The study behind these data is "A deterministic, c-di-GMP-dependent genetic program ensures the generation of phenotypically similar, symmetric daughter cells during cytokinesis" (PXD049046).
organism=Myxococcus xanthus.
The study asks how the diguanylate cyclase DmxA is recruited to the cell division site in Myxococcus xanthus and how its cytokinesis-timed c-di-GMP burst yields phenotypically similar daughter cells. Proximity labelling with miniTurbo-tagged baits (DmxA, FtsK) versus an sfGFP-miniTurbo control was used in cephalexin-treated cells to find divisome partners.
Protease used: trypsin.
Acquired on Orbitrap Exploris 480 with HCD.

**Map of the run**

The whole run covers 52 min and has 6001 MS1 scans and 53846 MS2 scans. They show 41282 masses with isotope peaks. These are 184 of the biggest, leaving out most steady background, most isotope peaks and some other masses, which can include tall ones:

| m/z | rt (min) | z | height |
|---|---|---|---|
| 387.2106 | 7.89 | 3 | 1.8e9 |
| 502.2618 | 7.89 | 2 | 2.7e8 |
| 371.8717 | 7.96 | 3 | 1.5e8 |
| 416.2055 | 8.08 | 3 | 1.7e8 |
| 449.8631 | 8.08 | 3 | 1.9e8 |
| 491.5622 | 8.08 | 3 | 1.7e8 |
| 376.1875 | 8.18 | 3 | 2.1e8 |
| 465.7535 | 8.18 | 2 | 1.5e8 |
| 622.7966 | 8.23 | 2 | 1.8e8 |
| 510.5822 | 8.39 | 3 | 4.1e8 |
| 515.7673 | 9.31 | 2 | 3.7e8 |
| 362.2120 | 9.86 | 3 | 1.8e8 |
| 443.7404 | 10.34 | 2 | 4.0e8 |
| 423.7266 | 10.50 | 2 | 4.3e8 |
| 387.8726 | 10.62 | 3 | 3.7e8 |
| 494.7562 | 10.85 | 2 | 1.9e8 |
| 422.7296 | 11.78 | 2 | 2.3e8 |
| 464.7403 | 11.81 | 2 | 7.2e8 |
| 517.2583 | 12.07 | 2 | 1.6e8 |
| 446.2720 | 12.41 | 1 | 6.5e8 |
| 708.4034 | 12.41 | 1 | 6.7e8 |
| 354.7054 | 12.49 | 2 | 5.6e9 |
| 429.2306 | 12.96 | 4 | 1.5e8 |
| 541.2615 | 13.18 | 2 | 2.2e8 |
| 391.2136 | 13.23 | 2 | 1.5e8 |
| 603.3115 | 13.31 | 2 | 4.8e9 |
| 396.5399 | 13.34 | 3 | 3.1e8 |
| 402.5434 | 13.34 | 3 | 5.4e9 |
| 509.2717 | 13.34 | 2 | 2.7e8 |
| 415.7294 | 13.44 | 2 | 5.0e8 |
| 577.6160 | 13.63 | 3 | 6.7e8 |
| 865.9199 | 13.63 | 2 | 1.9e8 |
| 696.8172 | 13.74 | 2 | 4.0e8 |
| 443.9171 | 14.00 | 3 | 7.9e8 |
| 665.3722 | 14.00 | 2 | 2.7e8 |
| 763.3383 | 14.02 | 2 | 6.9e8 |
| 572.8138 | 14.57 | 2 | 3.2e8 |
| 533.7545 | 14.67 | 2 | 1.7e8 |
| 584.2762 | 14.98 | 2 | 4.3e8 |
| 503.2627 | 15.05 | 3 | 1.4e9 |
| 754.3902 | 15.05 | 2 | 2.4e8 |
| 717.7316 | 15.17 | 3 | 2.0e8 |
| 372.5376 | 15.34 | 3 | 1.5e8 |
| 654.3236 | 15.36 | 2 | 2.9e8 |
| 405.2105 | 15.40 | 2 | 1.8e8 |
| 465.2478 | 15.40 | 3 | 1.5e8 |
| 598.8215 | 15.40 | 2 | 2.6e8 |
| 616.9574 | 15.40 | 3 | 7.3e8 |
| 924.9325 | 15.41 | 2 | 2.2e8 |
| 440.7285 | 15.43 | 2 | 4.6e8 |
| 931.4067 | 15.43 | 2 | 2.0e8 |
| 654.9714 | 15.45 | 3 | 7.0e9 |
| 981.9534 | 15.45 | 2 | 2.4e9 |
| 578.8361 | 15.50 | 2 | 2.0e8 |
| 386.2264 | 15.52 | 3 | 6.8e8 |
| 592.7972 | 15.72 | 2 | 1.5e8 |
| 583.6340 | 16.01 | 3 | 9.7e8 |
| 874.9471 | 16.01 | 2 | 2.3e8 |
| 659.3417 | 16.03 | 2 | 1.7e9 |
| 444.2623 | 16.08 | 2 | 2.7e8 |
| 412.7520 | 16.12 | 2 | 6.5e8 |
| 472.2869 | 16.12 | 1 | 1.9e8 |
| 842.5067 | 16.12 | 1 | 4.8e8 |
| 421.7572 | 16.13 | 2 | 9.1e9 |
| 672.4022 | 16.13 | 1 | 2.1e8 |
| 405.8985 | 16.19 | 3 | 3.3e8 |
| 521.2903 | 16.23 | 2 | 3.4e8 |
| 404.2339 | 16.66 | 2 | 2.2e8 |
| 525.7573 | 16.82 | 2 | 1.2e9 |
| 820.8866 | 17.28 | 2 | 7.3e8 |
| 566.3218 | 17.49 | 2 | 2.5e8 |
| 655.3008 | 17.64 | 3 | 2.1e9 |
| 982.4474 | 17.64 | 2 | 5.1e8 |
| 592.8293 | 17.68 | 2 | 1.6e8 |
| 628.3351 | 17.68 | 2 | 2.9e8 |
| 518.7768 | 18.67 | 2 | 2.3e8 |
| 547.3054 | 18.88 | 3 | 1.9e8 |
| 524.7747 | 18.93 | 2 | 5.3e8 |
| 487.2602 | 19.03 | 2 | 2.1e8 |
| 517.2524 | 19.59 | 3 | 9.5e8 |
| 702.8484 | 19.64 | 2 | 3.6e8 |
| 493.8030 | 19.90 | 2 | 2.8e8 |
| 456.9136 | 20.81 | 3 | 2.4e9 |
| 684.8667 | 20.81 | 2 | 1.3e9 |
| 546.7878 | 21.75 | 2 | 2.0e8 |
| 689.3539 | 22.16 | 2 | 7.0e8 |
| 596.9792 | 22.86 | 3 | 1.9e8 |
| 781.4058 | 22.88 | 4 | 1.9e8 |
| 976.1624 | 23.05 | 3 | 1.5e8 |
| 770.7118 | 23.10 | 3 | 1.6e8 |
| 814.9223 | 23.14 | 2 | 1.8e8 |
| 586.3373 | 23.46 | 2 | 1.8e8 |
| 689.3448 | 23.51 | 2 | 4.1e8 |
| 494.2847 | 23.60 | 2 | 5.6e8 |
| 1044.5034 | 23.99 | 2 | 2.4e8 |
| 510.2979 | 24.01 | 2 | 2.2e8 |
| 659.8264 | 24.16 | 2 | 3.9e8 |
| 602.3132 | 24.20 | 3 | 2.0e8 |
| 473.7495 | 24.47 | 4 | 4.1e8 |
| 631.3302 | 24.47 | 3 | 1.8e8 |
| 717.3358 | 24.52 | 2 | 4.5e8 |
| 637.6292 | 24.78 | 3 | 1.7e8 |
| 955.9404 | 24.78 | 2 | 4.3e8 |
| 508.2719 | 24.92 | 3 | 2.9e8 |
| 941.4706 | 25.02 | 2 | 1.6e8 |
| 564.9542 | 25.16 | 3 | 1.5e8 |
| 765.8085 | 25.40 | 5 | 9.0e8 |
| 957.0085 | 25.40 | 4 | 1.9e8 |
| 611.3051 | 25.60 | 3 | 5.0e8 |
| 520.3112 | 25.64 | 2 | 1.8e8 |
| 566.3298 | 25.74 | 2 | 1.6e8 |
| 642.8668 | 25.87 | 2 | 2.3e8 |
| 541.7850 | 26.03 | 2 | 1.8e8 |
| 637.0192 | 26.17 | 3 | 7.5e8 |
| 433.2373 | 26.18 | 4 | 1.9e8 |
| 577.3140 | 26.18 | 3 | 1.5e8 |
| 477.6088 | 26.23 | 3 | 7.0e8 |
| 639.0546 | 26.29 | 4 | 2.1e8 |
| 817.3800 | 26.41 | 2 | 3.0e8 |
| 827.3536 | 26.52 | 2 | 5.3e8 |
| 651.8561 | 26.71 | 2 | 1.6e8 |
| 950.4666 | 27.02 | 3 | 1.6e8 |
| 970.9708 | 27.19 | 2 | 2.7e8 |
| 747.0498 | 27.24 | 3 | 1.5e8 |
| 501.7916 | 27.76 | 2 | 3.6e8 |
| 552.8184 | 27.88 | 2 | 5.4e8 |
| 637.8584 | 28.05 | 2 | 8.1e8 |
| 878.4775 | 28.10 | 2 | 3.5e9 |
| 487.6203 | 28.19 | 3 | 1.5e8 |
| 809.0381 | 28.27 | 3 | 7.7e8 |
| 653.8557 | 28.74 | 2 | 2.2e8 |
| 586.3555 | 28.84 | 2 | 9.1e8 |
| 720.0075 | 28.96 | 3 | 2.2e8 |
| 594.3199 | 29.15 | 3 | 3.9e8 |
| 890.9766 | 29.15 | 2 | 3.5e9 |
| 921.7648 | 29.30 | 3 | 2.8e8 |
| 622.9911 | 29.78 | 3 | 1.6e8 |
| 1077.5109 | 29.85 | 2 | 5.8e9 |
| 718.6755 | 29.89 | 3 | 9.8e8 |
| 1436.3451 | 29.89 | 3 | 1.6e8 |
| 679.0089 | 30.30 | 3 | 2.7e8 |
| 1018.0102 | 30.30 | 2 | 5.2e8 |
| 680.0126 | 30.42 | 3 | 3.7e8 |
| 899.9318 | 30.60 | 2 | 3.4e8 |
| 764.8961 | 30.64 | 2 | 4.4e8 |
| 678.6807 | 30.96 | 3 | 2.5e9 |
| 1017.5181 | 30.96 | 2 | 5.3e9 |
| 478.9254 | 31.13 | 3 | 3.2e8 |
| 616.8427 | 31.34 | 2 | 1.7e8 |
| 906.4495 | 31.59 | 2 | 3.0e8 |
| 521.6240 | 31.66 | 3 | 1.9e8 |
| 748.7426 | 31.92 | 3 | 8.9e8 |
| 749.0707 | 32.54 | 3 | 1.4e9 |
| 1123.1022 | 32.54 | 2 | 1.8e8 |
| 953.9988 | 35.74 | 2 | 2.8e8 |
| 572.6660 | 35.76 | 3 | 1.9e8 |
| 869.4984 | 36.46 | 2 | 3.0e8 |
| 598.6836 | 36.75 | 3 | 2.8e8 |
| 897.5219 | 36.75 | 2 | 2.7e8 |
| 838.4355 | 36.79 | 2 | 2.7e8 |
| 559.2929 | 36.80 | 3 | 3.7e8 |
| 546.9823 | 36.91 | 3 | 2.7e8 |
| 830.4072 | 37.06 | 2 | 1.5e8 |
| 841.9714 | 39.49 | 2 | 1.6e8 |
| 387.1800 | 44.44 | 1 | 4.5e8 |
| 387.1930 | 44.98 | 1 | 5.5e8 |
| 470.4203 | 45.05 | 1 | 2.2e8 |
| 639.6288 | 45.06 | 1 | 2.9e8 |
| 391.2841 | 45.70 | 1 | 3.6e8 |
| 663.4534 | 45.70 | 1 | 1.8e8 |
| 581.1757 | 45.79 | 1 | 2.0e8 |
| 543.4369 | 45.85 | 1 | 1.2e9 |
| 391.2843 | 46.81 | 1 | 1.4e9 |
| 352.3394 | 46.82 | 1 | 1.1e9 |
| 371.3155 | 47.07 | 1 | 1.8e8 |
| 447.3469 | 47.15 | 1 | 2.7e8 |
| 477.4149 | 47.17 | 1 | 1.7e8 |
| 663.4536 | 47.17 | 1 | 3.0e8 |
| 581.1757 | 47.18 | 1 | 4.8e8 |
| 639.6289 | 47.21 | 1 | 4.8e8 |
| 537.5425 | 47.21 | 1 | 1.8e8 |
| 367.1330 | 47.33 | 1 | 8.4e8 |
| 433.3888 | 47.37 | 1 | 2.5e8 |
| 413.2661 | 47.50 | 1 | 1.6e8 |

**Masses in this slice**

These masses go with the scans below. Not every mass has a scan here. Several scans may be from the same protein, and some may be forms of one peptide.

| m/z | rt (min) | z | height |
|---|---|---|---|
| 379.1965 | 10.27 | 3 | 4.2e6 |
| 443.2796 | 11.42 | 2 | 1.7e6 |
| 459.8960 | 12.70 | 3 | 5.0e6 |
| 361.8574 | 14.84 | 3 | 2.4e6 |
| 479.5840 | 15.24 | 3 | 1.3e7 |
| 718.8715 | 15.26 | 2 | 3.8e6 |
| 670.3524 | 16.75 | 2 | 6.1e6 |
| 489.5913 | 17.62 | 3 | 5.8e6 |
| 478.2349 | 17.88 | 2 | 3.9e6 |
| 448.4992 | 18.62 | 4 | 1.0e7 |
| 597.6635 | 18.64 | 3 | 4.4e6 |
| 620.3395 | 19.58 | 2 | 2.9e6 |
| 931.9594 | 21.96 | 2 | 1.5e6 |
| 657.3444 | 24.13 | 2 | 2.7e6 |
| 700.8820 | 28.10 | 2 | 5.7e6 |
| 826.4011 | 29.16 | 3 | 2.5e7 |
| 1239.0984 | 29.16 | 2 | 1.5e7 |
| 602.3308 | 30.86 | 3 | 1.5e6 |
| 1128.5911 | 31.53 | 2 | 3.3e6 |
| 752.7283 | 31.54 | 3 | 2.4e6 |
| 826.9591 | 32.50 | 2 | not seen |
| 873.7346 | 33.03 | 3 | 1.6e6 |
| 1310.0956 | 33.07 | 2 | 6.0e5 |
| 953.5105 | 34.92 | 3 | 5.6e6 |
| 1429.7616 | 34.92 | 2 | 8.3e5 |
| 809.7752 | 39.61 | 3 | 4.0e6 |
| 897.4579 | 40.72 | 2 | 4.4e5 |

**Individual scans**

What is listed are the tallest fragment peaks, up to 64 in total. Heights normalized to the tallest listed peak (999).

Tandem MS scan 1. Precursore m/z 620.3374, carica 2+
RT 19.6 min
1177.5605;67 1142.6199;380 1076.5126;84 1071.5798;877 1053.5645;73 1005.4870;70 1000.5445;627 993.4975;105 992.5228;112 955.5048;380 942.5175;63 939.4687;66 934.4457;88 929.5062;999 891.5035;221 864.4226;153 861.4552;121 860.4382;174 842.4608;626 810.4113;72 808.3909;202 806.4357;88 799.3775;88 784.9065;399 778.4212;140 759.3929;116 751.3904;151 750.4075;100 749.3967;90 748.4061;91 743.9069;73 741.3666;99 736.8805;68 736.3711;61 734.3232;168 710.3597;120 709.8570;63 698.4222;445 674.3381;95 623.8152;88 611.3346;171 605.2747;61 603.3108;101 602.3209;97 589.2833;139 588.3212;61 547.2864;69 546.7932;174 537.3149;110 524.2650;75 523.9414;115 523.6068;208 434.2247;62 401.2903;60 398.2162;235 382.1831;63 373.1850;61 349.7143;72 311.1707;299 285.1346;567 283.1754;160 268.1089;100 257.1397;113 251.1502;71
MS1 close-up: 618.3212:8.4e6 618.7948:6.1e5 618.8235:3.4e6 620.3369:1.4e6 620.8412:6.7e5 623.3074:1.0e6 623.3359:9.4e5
Match: PAAASGSPAELLR
Estimated probability: 0.99
Alternatives: -
Protein: General secretion pathway protein GspE (HNV28_35555, A0A7Y4IQJ6)
Explained peaks: 283.18 is a4; 311.17 is b4; 349.71 is y6(2+); 401.29 is y3; 611.33 is precursor-18(2+); 698.42 is y6; 929.51 is y9; 1000.54 is y10; 1053.56 is y11-18; 1071.58 is y11; 1142.62 is y12

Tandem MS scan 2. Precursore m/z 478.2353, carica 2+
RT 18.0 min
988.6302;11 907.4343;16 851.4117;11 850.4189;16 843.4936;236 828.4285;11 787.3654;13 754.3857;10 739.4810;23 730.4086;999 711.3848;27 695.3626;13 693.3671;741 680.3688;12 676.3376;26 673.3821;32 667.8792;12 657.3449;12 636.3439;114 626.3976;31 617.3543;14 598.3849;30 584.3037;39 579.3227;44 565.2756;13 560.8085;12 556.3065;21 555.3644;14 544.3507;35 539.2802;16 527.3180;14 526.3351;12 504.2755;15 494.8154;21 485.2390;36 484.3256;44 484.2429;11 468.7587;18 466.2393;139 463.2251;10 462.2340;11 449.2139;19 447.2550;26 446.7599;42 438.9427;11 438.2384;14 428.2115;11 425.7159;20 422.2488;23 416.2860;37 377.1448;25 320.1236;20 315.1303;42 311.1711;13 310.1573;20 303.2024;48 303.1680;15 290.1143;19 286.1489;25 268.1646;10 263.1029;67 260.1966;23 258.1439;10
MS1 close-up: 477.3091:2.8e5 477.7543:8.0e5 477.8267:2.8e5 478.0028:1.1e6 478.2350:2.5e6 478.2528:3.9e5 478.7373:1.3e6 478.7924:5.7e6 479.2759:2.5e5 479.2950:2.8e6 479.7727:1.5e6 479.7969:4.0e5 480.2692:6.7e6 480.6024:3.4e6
Match: DFGGLYQR
Estimated probability: 0.99
Alternatives: -
Protein: ATP synthase gamma chain (atpG, Q1CX34)
Explained peaks: 263.10 is b2; 286.15 is y2-17; 320.12 is b3; 377.14 is b4; 449.21 is y3-17; 462.23 is int GLYQ; 466.24 is y3; 579.32 is y4; 636.34 is y5; 676.34 is y6-17; 693.37 is y6
Probably co-isolated: IIGEQLGVK, 2+, precursor 478.79. Ions: 303.20 is y3; 416.29 is y4; 673.38 is y6; 730.41 is y7; 843.49 is y8

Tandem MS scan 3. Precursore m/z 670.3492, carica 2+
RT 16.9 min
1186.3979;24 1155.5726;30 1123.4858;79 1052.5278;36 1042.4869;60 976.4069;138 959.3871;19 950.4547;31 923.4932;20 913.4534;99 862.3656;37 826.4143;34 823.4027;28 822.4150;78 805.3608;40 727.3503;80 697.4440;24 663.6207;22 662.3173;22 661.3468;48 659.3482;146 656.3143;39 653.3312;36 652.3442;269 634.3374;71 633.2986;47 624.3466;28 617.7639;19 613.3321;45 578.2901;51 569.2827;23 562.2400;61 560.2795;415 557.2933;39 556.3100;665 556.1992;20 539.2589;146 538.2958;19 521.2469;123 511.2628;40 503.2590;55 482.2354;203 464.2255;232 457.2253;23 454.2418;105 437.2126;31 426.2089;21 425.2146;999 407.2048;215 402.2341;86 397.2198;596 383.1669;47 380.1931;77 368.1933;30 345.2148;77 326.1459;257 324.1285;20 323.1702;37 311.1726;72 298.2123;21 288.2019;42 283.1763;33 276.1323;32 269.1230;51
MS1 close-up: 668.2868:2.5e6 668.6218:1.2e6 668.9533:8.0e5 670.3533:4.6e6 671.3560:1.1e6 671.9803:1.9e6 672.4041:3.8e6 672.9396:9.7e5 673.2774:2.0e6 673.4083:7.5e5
Match: ALLESVASEHGAR
Estimated probability: 0.90
Alternatives: -
Protein: ATP synthase gamma chain (atpG, Q1CX34)
Explained peaks: 298.21 is b3; 457.23 is y9(2+); 569.28 is y5; 578.29 is y11(2+); 656.31 is y6; 661.35 is precursor-18(2+); 727.35 is y7; 826.41 is y8; 913.45 is y9; 1042.49 is y10; 1155.57 is y11

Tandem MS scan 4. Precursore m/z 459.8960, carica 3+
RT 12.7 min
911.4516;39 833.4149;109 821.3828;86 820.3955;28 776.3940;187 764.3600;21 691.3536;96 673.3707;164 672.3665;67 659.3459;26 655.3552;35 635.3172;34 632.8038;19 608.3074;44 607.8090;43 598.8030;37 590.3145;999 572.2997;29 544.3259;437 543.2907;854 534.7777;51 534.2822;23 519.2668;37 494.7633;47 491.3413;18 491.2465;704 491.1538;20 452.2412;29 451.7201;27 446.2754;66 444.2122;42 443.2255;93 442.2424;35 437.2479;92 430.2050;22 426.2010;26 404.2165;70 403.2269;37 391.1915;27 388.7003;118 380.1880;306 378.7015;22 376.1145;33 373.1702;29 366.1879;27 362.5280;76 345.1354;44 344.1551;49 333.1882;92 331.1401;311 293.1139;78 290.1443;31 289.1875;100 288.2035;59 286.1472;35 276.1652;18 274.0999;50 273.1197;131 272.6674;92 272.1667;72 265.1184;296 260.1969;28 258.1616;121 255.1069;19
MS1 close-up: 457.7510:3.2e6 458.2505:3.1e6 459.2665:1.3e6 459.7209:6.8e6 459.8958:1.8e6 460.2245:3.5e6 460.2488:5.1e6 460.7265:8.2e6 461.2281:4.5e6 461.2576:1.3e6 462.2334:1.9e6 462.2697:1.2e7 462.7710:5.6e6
Match: YEPDRQSVLDR
Estimated probability: 0.99
Alternatives: -
Protein: ATP synthase gamma chain (atpG, Q1CX34)
Explained peaks: 265.12 is a2; 273.12 is y2-17; 290.14 is y2; 293.11 is b2; 362.53 is y9(3+); 403.23 is y3; 437.25 is y7(2+); 494.76 is y8(2+); 534.28 is y9-18(2+); 534.78 is y9-17(2+); 543.29 is y9(2+); 572.30 is y5-17; 598.80 is y10-18(2+); 607.81 is y10(2+); 608.31 is y10(2+) M+1
Probably co-isolated: SGWVSDAAK, 2+, precursor 460.73. Ions: 289.19 is y3; 331.14 is b3; 404.22 is y4; 430.21 is b4; 491.25 is y5; 590.31 is y6; 776.39 is y7; 833.41 is y8

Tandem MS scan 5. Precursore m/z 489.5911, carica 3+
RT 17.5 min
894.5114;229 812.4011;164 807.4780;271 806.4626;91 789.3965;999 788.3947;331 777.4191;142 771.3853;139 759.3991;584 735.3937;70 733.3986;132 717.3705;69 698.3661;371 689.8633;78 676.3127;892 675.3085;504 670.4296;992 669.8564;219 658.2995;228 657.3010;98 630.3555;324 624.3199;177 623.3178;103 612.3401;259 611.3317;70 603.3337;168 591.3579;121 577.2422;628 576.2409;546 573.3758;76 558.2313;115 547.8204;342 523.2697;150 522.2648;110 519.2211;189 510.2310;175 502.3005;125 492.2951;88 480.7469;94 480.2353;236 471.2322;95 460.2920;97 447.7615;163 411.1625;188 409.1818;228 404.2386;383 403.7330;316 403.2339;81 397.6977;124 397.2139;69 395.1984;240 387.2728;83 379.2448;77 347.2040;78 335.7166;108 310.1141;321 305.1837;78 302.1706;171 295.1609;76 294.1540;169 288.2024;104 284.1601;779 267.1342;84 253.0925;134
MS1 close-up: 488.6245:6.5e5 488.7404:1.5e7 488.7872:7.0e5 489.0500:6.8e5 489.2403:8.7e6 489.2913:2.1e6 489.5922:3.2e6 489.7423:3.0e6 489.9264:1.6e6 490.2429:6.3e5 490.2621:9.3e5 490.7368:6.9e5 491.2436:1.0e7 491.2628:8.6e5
Match: AGDESLSHPLLTAR
Estimated probability: 0.99
Alternatives: -
Protein: ATP synthase gamma chain (atpG, Q1CX34)
Explained peaks: 335.72 is y6(2+); 347.20 is y3; 404.24 is y7(2+); 447.76 is y8(2+); 460.29 is y4; 547.82 is y10(2+); 573.38 is y5; 603.33 is y11-18(2+); 612.34 is y11(2+); 669.86 is y12(2+); 670.43 is y6; 689.86 is y13-17(2+); 698.37 is y13(2+); 807.48 is y7; 894.51 is y8

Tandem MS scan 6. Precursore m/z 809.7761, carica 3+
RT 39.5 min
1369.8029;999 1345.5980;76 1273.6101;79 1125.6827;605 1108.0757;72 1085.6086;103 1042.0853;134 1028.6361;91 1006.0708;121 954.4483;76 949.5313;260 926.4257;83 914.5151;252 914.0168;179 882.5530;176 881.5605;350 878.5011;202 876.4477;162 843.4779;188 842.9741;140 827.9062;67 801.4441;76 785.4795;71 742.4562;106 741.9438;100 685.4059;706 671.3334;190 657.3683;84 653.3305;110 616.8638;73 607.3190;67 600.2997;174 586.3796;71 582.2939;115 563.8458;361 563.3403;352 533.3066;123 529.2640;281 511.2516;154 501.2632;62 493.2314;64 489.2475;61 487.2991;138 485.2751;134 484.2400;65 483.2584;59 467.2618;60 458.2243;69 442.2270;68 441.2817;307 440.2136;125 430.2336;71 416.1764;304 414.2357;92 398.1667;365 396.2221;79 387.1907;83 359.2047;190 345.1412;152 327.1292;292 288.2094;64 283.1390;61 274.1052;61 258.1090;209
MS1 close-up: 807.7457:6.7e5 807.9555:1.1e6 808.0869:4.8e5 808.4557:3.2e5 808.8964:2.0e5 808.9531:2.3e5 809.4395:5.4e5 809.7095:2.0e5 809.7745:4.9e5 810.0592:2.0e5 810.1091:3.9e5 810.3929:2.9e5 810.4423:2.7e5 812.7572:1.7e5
Match: unassigned
Part of the spectrum fits: DAASALAAADSLPFPFPVVVKPSR, 3+, precursor 809.44. Ions: 258.11 is b3; 345.14 is b4; 359.20 is y3; 416.18 is b5; 487.30 is y4; 529.26 is b6; 600.30 is b7; 671.33 is b8; 881.56 is y8; 1125.68 is y10; 1369.80 is y12

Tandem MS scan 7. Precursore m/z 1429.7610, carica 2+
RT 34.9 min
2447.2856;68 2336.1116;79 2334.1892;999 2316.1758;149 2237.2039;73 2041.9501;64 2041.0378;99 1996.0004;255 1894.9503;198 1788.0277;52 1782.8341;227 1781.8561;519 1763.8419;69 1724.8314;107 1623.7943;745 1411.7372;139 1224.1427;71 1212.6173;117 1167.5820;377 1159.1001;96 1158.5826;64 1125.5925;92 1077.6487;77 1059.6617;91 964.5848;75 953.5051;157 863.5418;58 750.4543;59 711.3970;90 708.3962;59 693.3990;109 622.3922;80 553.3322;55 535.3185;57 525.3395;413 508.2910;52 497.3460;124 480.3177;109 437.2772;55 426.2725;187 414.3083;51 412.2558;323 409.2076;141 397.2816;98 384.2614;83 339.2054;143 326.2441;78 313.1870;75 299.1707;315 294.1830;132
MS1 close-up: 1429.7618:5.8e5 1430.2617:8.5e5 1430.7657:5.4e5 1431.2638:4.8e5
Match: VAQLLPLQTLGTPDQASTAGSTSLVDFK
Estimated probability: 0.99
Alternatives: -
Protein: ATP synthase gamma chain (atpG, Q1CX34)
Explained peaks: 294.18 is y2; 299.17 is b3; 313.19 is int AQL; 339.21 is int PLQ; 384.26 is a4; 409.21 is y3; 412.26 is b4; 426.27 is int AQLL; 497.35 is a5; 525.34 is b5; 622.39 is b6; 708.40 is y6; 863.54 is b8; 953.51 is y9; 964.58 is b9; 1059.66 is b10-18; 1077.65 is b10; 1125.59 is y11; 1158.58 is y23-18(2+); 1159.10 is y23-17(2+); 1167.58 is y23(2+); 1212.62 is y12; 1224.14 is y24(2+); 1623.79 is y16; 1724.83 is y17; 1763.84 is y18-18; 1781.86 is y18; 1894.95 is y19; 1996.00 is y20; 2316.18 is y23-18; 2334.19 is y23; 2447.29 is y24

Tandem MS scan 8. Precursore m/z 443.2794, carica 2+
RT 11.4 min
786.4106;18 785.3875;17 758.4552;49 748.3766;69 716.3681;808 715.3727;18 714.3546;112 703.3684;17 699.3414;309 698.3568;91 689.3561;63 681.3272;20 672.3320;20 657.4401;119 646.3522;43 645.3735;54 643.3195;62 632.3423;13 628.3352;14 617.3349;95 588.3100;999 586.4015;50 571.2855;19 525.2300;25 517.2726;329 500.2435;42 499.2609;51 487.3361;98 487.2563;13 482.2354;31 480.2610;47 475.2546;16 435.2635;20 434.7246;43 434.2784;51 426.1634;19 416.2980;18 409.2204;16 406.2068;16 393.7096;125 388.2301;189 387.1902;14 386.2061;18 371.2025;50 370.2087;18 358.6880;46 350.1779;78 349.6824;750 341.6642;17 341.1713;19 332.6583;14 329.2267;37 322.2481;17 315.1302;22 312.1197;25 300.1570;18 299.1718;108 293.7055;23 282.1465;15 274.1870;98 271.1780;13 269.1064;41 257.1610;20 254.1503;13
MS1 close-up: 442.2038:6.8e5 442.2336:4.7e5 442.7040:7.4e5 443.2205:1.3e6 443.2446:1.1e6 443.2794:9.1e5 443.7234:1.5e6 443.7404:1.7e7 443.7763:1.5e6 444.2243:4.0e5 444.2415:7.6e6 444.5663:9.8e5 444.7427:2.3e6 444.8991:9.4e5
Match: EVAVAIKR
Estimated probability: 0.90
Alternatives: -
Protein: Small ribosomal subunit protein bS18 (rpsR, Q1D290)
Explained peaks: 282.15 is b3-18; 293.71 is y5(2+); 300.16 is b3; 329.23 is y6(2+); 416.30 is y3; 434.28 is precursor-18(2+); 487.34 is y4; 586.40 is y5; 657.44 is y6
Probably co-isolated: GLQAENVR, 2+, precursor 443.74. Ions: 274.19 is y2; 299.17 is b3; 370.21 is b4; 388.23 is y3; 517.27 is y4; 588.31 is y5; 716.37 is y6

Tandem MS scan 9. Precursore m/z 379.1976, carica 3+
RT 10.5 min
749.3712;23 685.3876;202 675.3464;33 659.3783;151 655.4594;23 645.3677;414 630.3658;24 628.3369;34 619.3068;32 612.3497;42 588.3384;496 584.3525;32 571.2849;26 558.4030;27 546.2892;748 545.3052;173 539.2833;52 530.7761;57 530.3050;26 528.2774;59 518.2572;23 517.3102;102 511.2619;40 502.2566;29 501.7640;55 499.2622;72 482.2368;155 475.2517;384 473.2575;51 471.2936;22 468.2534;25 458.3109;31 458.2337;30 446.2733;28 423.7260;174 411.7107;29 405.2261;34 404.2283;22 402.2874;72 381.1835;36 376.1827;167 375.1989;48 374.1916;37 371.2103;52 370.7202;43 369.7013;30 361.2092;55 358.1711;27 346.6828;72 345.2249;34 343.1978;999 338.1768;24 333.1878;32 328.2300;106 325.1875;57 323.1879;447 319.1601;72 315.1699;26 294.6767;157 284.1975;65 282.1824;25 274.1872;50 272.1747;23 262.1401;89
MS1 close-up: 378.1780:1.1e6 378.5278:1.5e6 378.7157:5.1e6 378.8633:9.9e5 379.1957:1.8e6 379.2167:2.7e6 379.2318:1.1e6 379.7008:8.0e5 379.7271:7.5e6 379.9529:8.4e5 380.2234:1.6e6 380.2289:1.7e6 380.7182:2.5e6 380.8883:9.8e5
Match: VTEM[Oxidation]AAIASAR
Estimated probability: 0.90
Alternatives: -
Protein: Fructose-1,6-bisphosphatase (BHS09_21945, A0AAE6KTJ3)
Explained peaks: 294.68 is y6(2+); 333.19 is y3; 404.23 is y4; 517.31 is y5; 588.34 is y6; 659.38 is y7

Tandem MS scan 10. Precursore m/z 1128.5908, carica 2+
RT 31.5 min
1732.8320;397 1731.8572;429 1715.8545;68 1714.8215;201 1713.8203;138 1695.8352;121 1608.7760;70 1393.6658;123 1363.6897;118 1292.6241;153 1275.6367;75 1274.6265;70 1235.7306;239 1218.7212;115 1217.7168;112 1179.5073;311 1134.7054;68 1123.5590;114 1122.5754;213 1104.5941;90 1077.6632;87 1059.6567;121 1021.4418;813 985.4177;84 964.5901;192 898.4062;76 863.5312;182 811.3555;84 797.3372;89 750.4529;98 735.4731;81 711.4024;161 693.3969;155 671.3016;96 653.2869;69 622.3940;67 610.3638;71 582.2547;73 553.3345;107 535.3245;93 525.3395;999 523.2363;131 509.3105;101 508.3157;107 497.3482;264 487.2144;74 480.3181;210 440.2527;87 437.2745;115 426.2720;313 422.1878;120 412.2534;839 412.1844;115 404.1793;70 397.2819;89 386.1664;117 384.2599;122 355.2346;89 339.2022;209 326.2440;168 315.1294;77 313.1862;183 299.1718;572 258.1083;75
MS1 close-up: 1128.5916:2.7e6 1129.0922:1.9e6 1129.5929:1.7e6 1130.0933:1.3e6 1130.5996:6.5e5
Against scan 7, the neutral mass is about 602.34 Da lighter. Recurring here: scan 7's b3, b4, b5, b6, b8, b9 and b10. Shifted by that mass: that scan's y16 to 1021.44 (y11 here), y18 to 1179.51 (y13 here), y20 to 1393.67 (y15 here), y23 to 1731.86 (y18 here).
Match: VAQLLPLQTLGTPDQASTAGSTS
Estimated probability: 0.99
Alternatives: -
Protein: ATP synthase gamma chain (atpG, Q1CX34)
Explained peaks: 299.17 is b3; 313.19 is int AQL; 315.13 is int DQA; 339.20 is int PLQ; 355.23 is int QLL; 384.26 is a4; 404.18 is y5-18; 412.18 is int PDQA; 412.25 is b4; 422.19 is y5; 426.27 is int AQLL; 440.25 is int PLQT; 497.35 is a5; 508.32 is b5-17; 523.24 is y6; 525.34 is b5; 553.33 is int PLQTL; 622.39 is b6; 735.47 is b7; 863.53 is b8; 964.59 is b9; 1021.44 is y11; 1059.66 is b10-18; 1077.66 is b10; 1134.71 is b11; 1179.51 is y13; 1217.72 is b12-18; 1218.72 is b12-17; 1235.73 is b12; 1393.67 is y15; 1713.82 is y18-18; 1714.82 is y18-17; 1731.86 is y18

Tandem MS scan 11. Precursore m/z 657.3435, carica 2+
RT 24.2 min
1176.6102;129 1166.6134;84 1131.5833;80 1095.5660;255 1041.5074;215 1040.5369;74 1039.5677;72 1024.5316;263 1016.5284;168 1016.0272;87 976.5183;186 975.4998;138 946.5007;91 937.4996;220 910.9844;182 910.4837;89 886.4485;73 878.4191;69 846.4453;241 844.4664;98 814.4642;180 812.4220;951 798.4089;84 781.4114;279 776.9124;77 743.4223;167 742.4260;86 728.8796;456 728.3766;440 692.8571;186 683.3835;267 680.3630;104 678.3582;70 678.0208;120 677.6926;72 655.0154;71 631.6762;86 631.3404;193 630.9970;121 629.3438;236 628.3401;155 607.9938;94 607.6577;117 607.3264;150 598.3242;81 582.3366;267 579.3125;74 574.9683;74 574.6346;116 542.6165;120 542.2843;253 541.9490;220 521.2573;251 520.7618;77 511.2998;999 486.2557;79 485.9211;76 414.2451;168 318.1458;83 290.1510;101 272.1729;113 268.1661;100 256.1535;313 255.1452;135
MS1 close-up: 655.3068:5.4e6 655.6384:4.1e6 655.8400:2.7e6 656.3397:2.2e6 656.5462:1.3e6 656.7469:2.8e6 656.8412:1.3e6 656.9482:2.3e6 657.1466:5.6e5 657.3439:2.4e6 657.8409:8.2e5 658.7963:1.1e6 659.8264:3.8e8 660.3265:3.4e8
Match: FAASGVTTGDFLK
Estimated probability: 0.90
Alternatives: -
Protein: Fructose-1,6-bisphosphatase (BHS09_21945, A0AAE6KTJ3)
Explained peaks: 290.15 is b3; 579.31 is y5; 680.36 is y6; 781.41 is y7; 937.50 is y9; 1024.53 is y10; 1095.57 is y11; 1166.61 is y12

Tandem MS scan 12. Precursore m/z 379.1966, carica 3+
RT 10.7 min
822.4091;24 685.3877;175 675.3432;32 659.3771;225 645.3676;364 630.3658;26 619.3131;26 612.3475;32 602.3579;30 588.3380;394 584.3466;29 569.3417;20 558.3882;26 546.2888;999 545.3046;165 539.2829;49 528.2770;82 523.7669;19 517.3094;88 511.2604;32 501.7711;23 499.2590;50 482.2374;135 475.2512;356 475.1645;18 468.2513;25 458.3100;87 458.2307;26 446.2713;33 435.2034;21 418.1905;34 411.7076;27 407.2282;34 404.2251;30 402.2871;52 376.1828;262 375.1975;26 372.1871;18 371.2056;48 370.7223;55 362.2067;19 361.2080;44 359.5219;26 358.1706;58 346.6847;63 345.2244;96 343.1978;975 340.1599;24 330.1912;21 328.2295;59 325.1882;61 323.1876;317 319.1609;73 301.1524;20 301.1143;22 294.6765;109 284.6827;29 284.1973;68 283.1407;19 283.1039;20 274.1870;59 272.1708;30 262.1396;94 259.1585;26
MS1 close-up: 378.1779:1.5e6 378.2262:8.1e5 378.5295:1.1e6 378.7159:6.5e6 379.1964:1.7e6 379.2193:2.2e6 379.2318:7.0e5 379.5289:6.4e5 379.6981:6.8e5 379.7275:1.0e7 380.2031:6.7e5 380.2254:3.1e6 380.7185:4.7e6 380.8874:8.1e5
Same precursor as scan 9 and at about the same time. Shared peaks include that scan's y4, y5, y6, y6(2+) and y7.
Match: VTEM[Oxidation]AAIASAR
Estimated probability: 0.85
Alternatives: -
Protein: Fructose-1,6-bisphosphatase (BHS09_21945, A0AAE6KTJ3)
Explained peaks: 259.16 is y5(2+); 294.68 is y6(2+); 330.19 is y7(2+); 404.23 is y4; 517.31 is y5; 588.34 is y6; 659.38 is y7

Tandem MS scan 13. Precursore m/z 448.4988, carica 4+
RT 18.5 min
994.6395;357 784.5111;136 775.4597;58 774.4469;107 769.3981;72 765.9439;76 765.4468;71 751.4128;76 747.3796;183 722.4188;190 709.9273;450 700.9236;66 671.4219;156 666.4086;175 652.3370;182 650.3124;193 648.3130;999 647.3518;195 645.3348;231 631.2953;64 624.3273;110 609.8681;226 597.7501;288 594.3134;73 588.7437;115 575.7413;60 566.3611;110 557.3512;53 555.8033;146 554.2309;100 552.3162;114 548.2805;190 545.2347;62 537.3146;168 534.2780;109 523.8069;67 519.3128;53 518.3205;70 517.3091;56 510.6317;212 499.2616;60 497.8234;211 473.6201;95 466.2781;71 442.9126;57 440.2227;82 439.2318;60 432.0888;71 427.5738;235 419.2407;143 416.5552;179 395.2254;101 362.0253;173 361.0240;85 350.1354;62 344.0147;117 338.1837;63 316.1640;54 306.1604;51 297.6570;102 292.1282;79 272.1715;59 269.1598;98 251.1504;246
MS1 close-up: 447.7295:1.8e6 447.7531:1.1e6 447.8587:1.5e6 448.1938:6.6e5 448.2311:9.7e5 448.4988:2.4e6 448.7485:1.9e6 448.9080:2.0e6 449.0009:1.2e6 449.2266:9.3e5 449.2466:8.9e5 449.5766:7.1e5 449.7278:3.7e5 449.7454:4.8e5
Compared with scan 5, this peptide measures about 324.21 Da heavier. Moved by the same mass, divided by the ion's charge: that scan's y3 to 671.42 (y6 here), y6 to 994.64 (y9 here), y6(2+) to 497.82 (y9(2+) here), y8(2+) to 609.87 (y11(2+) here), y10(2+) to 709.93 (y13(2+) here).
Match: AGDESLSHPLLTARPVK
Estimated probability: 0.99
Alternatives: -
Protein: ATP synthase gamma chain (atpG, Q1CX34)
Explained peaks: 338.18 is int LSH; 473.62 is y13(3+); 497.82 is y9(2+); 557.35 is y10-18(2+); 609.87 is y11(2+); 666.41 is y12(2+); 671.42 is y6; 700.92 is y13-18(2+); 709.93 is y13(2+); 765.45 is y14-18(2+); 765.94 is y14-18(2+) M+1; 774.45 is y14(2+); 994.64 is y9

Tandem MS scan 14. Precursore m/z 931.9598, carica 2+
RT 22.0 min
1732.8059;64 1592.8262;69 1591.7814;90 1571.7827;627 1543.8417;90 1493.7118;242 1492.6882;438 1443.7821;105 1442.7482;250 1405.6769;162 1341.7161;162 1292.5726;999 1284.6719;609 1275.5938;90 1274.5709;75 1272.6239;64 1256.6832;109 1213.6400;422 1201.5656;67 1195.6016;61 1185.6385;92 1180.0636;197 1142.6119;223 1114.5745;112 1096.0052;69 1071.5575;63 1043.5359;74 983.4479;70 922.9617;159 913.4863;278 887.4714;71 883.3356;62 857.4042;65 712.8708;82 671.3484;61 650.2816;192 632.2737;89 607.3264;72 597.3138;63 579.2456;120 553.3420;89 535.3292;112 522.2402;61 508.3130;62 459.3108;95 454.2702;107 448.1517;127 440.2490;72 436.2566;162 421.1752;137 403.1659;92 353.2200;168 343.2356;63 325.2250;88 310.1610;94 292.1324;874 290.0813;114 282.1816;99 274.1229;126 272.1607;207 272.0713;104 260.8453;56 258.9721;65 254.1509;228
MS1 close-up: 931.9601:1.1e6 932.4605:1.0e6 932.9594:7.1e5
Match: VATVSLPRSC[Carbamidomethyl]AAAGTEC[Carbamidomethyl]L
Estimated probability: 0.99
Alternatives: -
Protein: Trypsin (P00761, Sus scrofa), a common contaminant
Explained peaks: 254.15 is b3-18; 272.07 is int EC[Carbamidomethyl]-18; 272.16 is b3; 274.12 is y2-18; 290.08 is int EC[Carbamidomethyl]; 292.13 is y2; 353.22 is b4-18; 403.17 is y3-18; 421.18 is y3; 440.25 is b5-18; 448.15 is int GTEC[Carbamidomethyl]; 553.34 is b6-18; 579.25 is y5; 607.33 is b12(2+); 632.27 is y6-18; 650.28 is y6; 671.35 is b14(2+); 712.87 is b15-18(2+); 857.40 is b17-18(2+); 922.96 is precursor-18(2+); 1071.56 is b10; 1142.61 is b11; 1185.64 is a12; 1213.64 is b12; 1256.68 is a13; 1274.57 is y12-18; 1284.67 is b13; 1292.57 is y12; 1405.68 is y13; 1442.75 is b15; 1492.69 is y14; 1571.78 is b16; 1591.78 is y15

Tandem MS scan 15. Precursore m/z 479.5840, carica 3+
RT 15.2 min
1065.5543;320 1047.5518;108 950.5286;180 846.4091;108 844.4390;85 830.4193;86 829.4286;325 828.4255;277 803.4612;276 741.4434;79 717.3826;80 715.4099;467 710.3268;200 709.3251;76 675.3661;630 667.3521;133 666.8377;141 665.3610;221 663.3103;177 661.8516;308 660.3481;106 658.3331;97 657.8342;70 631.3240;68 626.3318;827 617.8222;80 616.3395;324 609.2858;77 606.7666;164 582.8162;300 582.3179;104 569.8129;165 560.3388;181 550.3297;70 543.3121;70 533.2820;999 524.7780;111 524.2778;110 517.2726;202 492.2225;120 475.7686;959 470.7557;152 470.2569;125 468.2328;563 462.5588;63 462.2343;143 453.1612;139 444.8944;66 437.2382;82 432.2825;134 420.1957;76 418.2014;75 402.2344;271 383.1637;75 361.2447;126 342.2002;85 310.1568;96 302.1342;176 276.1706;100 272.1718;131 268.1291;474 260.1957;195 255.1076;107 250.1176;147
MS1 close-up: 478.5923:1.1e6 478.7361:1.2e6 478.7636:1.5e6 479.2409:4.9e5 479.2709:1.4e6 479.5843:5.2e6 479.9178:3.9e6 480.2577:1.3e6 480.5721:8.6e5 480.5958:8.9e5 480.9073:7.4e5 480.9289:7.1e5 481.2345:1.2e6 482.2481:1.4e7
Match: NASVDFKDQATLK
Estimated probability: 0.99
Alternatives: -
Protein: Small ribosomal subunit protein bS18 (rpsR, Q1D290)
Explained peaks: 255.11 is b3-18; 260.20 is y2; 276.17 is int FK; 302.13 is int SVD; 361.24 is y3; 402.23 is y7(2+); 432.28 is y4; 475.77 is y8(2+); 524.28 is y9-18(2+); 524.78 is y9-18(2+) M+1; 533.28 is y9(2+); 543.31 is y5-17; 560.34 is y5; 582.82 is y10(2+); 617.82 is y11-17(2+); 626.33 is y11(2+); 661.85 is y12(2+); 675.37 is y6; 803.46 is y7; 950.53 is y8; 1047.55 is y9-18; 1065.55 is y9

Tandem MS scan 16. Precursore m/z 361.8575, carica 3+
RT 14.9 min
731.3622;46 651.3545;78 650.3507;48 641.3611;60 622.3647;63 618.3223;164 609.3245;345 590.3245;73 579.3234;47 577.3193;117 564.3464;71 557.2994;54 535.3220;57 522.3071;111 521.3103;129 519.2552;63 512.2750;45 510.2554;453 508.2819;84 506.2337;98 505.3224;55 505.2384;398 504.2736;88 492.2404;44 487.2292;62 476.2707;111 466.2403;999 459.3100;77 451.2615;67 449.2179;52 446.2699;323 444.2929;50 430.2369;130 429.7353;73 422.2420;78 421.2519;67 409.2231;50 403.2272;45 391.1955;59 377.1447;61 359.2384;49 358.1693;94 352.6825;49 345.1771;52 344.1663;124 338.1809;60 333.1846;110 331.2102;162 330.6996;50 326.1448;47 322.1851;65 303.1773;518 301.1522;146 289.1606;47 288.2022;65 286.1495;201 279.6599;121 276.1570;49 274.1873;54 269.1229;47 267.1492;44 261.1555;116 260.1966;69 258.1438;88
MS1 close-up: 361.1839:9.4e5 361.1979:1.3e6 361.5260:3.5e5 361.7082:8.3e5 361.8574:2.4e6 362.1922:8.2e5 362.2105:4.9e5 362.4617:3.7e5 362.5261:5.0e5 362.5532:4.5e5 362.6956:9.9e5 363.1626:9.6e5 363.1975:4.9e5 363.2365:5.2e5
Against scan 2, this peptide measures about 128.09 Da heavier. Shared peaks include that scan's y3 and y4. Moved by the same mass: scan 2's b2 to 391.20 (b3 here), b4 to 505.24 (b5 here).
Match: KDFGGLYQR
Estimated probability: 0.99
Alternatives: -
Protein: ATP synthase gamma chain (atpG, Q1CX34)
Explained peaks: 286.15 is y2-17; 301.15 is b6-17(2+); 303.18 is y2; 377.14 is int DFGG; 391.20 is b3; 449.22 is y3-17; 466.24 is y3; 487.23 is b5-18; 505.24 is b5; 579.32 is y4; 590.32 is a6; 618.32 is b6

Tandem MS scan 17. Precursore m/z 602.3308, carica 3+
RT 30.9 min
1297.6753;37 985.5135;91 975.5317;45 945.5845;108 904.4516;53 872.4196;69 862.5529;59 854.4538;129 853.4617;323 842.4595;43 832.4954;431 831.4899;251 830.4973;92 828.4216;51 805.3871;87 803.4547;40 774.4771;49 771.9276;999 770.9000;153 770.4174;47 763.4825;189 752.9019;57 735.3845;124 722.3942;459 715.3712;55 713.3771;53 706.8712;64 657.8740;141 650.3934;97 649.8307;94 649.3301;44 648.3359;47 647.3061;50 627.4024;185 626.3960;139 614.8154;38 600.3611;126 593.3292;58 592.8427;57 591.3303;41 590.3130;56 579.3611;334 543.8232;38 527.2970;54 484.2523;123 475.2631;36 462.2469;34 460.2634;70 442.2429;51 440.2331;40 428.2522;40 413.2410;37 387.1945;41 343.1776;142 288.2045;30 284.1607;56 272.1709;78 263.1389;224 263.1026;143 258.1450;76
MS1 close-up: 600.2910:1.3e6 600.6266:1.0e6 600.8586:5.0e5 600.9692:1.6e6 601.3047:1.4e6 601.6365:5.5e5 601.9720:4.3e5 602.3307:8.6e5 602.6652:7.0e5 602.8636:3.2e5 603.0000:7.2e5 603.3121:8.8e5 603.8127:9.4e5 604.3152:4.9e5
Match: VYVEDLTVVVLDRER
Estimated probability: 0.99
Alternatives: -
Protein: Fructose-1,6-bisphosphatase (BHS09_21945, A0AAE6KTJ3)
Explained peaks: 263.14 is b2; 460.26 is y3; 543.82 is y9(2+); 600.36 is y10(2+); 657.87 is y11(2+); 722.39 is y12(2+); 770.42 is y6-17; 771.93 is y13(2+); 853.46 is y14(2+)

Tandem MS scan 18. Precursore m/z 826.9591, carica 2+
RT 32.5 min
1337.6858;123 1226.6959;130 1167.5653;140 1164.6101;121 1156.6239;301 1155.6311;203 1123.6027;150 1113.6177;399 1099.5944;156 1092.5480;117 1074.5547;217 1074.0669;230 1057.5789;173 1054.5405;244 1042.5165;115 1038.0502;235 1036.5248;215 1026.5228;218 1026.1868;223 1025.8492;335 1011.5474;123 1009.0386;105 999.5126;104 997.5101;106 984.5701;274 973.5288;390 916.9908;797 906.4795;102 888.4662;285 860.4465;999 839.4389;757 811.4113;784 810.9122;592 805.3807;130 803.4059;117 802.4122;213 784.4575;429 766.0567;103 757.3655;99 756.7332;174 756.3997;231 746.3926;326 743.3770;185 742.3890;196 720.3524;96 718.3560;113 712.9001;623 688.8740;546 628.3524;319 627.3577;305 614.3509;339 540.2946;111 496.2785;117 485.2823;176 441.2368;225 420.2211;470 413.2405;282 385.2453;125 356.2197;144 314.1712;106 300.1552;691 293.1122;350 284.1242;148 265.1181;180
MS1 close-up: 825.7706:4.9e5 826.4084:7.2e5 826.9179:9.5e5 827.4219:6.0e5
Match: EVPTLESLGLPADIAK
Estimated probability: 0.90
Alternatives: -
Protein: PilT-like protein (Q8VQX9)
Explained peaks: 540.29 is b5; 614.35 is y6; 712.90 is y14(2+); 784.46 is y8; 984.57 is y10; 1113.62 is y11; 1226.70 is y12

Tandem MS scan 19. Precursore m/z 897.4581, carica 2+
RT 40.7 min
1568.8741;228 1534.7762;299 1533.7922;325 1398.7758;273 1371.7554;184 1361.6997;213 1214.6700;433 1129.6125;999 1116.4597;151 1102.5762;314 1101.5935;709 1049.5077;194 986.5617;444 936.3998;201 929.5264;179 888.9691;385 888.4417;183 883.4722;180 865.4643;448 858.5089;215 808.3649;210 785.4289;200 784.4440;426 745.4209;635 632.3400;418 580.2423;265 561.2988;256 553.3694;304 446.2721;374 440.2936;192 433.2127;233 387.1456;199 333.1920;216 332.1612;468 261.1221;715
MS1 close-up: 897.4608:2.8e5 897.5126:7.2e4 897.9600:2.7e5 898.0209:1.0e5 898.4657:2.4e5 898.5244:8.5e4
Match: PYATM[Oxidation]LDQIIADLSAR
Estimated probability: 0.99
Alternatives: -
Protein: ATP synthase gamma chain (atpG, Q1CX34)
Explained peaks: 261.12 is b2; 332.16 is b3; 333.19 is y3; 433.21 is b4; 446.27 is y4; 561.30 is y5; 580.24 is b5; 632.34 is y6; 745.42 is y7; 808.36 is b7; 858.51 is y8; 865.46 is precursor-64(2+); 888.44 is precursor-18(2+); 936.40 is b8; 986.56 is y9; 1049.51 is b9; 1101.59 is y10; 1214.67 is y11; 1361.70 is y12; 1533.79 is y14

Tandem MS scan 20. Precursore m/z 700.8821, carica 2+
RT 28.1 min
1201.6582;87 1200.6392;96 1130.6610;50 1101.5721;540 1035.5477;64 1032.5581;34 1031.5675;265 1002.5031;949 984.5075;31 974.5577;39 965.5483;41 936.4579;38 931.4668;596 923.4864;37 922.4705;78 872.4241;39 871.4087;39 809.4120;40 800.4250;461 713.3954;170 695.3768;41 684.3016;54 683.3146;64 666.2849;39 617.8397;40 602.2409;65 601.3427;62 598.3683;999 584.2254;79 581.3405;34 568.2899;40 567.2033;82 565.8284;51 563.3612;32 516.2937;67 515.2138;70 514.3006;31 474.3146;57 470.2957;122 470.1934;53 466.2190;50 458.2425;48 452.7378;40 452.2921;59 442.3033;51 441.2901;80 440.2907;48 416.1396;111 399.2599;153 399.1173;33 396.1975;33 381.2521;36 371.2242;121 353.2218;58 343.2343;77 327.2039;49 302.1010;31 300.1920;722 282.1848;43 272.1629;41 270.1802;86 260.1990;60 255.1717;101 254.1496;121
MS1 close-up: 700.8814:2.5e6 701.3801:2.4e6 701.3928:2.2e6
Match: SLVVAMSDPLNVR
Estimated probability: 0.99
Alternatives: -
Protein: General secretion pathway protein GspE (HNV28_35555, A0A7Y4IQJ6)
Explained peaks: 270.18 is int VVA; 282.18 is b3-18; 300.19 is b3; 327.20 is int LNV; 381.25 is b4-18; 399.26 is b4; 442.30 is a5; 470.30 is b5; 581.34 is y5-17; 598.37 is y5; 601.34 is b6; 695.38 is y6-18; 713.40 is y6; 800.43 is y7; 931.47 is y8; 1002.50 is y9; 1101.57 is y10; 1200.64 is y11

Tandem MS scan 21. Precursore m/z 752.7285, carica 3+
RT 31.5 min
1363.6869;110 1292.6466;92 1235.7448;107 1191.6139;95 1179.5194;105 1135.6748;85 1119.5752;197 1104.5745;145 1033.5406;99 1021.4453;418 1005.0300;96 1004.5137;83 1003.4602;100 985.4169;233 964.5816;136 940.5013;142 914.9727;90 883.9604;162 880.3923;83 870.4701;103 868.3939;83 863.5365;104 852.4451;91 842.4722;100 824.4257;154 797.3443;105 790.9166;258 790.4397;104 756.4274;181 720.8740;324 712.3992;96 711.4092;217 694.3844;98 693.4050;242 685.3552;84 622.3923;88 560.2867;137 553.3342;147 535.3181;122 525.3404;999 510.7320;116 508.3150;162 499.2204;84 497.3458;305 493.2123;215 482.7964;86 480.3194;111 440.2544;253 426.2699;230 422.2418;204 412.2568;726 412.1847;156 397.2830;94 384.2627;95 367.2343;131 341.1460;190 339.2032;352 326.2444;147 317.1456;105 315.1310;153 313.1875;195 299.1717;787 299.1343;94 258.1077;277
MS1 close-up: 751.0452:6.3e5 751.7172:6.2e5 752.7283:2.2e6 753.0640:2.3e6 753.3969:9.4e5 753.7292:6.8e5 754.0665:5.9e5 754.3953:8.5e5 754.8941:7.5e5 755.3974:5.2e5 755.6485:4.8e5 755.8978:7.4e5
The same neutral mass as scan 10, in a different charge state and at about the same time. Shared peaks include that scan's b4, b5, b6, b8, b9, b12, y11 and y13.
Match: VAQLLPLQTLGTPDQASTAGSTS
Estimated probability: 0.90
Alternatives: -
Protein: ATP synthase gamma chain (atpG, Q1CX34)
Explained peaks: 299.17 is b3; 313.19 is int AQL; 315.13 is int DQA; 317.15 is int STAG; 339.20 is int PLQ; 341.15 is int PDQ; 384.26 is a4; 412.18 is int PDQA; 412.26 is b4; 426.27 is int AQLL; 440.25 is int PLQT; 497.35 is a5; 508.32 is b5-17; 525.34 is b5; 553.33 is int PLQTL; 622.39 is b6; 863.54 is b8; 964.58 is b9; 1021.45 is y11; 1179.52 is y13; 1235.74 is b12

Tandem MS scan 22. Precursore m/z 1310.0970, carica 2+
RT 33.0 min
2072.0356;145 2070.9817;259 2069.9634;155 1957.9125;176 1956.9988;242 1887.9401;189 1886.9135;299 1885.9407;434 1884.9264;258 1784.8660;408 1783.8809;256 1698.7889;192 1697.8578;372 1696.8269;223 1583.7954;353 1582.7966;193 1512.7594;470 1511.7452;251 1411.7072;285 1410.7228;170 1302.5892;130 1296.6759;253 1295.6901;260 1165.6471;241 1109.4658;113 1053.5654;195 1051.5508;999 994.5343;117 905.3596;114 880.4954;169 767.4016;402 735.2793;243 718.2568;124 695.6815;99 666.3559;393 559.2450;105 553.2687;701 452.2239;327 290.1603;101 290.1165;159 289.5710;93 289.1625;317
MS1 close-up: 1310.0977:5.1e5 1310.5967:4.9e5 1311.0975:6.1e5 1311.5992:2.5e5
Match: MSAMENATSNATDMIGNLTLTYNR
Estimated probability: 0.99
Alternatives: -
Protein: ATP synthase gamma chain (atpG, Q1CX34)
Explained peaks: 289.16 is y2; 290.12 is b3; 452.22 is y3; 553.27 is y4; 666.36 is y5; 718.26 is b7-17; 735.28 is b7; 767.40 is y6; 880.50 is y7; 905.36 is b9-18; 994.53 is y8; 1051.55 is y9; 1295.69 is y11; 1410.72 is y12; 1511.75 is y13; 1582.80 is y14; 1583.80 is y14 M+1; 1696.83 is y15; 1783.88 is y16; 1884.93 is y17; 1885.94 is y17 M+1; 2069.96 is y19; 2070.98 is y19 M+1

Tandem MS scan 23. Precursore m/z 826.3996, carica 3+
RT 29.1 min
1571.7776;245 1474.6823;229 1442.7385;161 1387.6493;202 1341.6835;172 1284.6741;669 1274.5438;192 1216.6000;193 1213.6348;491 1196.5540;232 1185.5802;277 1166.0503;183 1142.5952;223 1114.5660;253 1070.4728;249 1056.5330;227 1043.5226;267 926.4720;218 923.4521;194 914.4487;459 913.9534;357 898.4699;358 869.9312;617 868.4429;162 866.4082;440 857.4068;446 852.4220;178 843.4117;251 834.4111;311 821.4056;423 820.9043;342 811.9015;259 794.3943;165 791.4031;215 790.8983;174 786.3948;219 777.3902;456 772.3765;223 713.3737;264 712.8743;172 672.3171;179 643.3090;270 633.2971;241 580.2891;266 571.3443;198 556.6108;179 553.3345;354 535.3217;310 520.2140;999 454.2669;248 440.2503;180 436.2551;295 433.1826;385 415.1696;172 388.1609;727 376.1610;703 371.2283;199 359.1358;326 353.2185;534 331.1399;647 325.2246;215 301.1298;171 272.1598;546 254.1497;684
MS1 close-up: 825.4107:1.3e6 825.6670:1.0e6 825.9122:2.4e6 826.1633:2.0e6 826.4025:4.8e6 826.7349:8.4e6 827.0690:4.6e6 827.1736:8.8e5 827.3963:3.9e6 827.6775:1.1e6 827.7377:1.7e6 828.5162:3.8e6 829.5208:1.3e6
Against scan 14, the neutral mass is about 614.27 Da heavier. Recurring here: that scan's b3, b11, b12, b13, b15 and b16.
Match: VATVSLPRSC[Carbamidomethyl]AAAGTEC[Carbamidomethyl]LISGWGN
Estimated probability: 0.99
Alternatives: -
Protein: Trypsin (P00761, Sus scrofa), a common contaminant
Explained peaks: 254.15 is b3-18; 272.16 is b3; 301.13 is int GWG; 331.14 is int SGW; 353.22 is b4-18; 359.14 is y3-17; 371.23 is b4; 376.16 is y3; 388.16 is int SGWG; 415.17 is y4-18; 433.18 is y4; 440.25 is b5-18; 520.21 is y5; 553.33 is b6-18; 571.34 is b6; 633.30 is y6; 712.87 is b15-18(2+); 713.37 is b15-18(2+) M+1; 777.39 is b16-18(2+); 786.39 is b16(2+); 857.41 is b17-18(2+); 866.41 is b17(2+); 913.95 is b18-18(2+); 914.45 is b18-18(2+) M+1; 1142.60 is b11; 1213.63 is b12; 1284.67 is b13; 1341.68 is b14; 1442.74 is b15; 1571.78 is b16

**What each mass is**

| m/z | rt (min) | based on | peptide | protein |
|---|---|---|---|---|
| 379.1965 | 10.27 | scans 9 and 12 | VTEM[Oxidation]AAIASAR | Fructose-1,6-bisphosphatase (A0AAE6KTJ3) |
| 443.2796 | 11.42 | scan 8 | EVAVAIKR | rpsR |
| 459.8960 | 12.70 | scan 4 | YEPDRQSVLDR | atpG |
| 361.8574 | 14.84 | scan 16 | KDFGGLYQR | atpG |
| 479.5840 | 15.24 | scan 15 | NASVDFKDQATLK | rpsR |
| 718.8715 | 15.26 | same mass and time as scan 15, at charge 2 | NASVDFKDQATLK | rpsR |
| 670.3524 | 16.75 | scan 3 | ALLESVASEHGAR | atpG |
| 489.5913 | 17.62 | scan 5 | AGDESLSHPLLTAR | atpG |
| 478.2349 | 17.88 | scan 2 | DFGGLYQR | atpG |
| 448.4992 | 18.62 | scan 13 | AGDESLSHPLLTARPVK | atpG |
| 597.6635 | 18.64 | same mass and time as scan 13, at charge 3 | AGDESLSHPLLTARPVK | atpG |
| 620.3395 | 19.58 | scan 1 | PAAASGSPAELLR | General secretion pathway protein GspE (A0A7Y4IQJ6) |
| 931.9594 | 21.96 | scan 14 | VATVSLPRSC[Carbamidomethyl]AAAGTEC[Carbamidomethyl]L | Trypsin (P00761) of Sus scrofa, a contaminant |
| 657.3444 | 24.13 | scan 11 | FAASGVTTGDFLK | Fructose-1,6-bisphosphatase (A0AAE6KTJ3) |
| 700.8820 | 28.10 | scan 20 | SLVVAMSDPLNVR | General secretion pathway protein GspE (A0A7Y4IQJ6) |
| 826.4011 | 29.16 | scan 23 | VATVSLPRSC[Carbamidomethyl]AAAGTEC[Carbamidomethyl]LISGWGN | Trypsin (P00761) of Sus scrofa, a contaminant |
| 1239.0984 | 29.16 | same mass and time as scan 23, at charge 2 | VATVSLPRSC[Carbamidomethyl]AAAGTEC[Carbamidomethyl]LISGWGN | Trypsin (P00761) of Sus scrofa, a contaminant |
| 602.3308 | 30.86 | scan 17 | VYVEDLTVVVLDRER | Fructose-1,6-bisphosphatase (A0AAE6KTJ3) |
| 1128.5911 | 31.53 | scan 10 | VAQLLPLQTLGTPDQASTAGSTS | atpG |
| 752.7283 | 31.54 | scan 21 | VAQLLPLQTLGTPDQASTAGSTS | atpG |
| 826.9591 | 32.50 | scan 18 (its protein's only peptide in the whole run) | EVPTLESLGLPADIAK | PilT-like protein (Q8VQX9) (rests on one peptide) |
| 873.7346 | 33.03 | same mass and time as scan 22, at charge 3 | MSAMENATSNATDMIGNLTLTYNR | atpG |
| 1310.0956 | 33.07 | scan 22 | MSAMENATSNATDMIGNLTLTYNR | atpG |
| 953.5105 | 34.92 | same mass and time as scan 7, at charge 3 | VAQLLPLQTLGTPDQASTAGSTSLVDFK | atpG |
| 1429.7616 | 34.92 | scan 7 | VAQLLPLQTLGTPDQASTAGSTSLVDFK | atpG |
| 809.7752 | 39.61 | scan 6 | not assigned | - |
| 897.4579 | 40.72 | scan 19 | PYATM[Oxidation]LDQIIADLSAR | atpG |

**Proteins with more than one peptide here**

- Scans 1 and 20: 2 peptides of General secretion pathway protein GspE (HNV28_35555, A0A7Y4IQJ6). These scans cover residues 100-112 and 202-214 of its 251 residues.
- Scans 2, 3, 4, 5, 7, 10, 13, 16, 19, 21 and 22: 10 peptides of ATP synthase gamma chain (atpG, Q1CX34). These scans cover residues 44-76, 136-144, 186-224 and 237-273 of its 294 residues.
- Scans 8 and 15: 2 peptides of Small ribosomal subunit protein bS18 (rpsR, Q1D290). These scans cover residues 74-86 and 110-117 of its 131 residues.
- Scans 9, 11, 12 and 17: 3 peptides of Fructose-1,6-bisphosphatase (BHS09_21945, A0AAE6KTJ3). These scans cover residues 12-22, 154-168 and 269-281 of its 321 residues.
- Scans 14 and 23: 2 peptides of Trypsin (P00761, Sus scrofa), a common contaminant. These scans cover residues 108-131 of its 231 residues.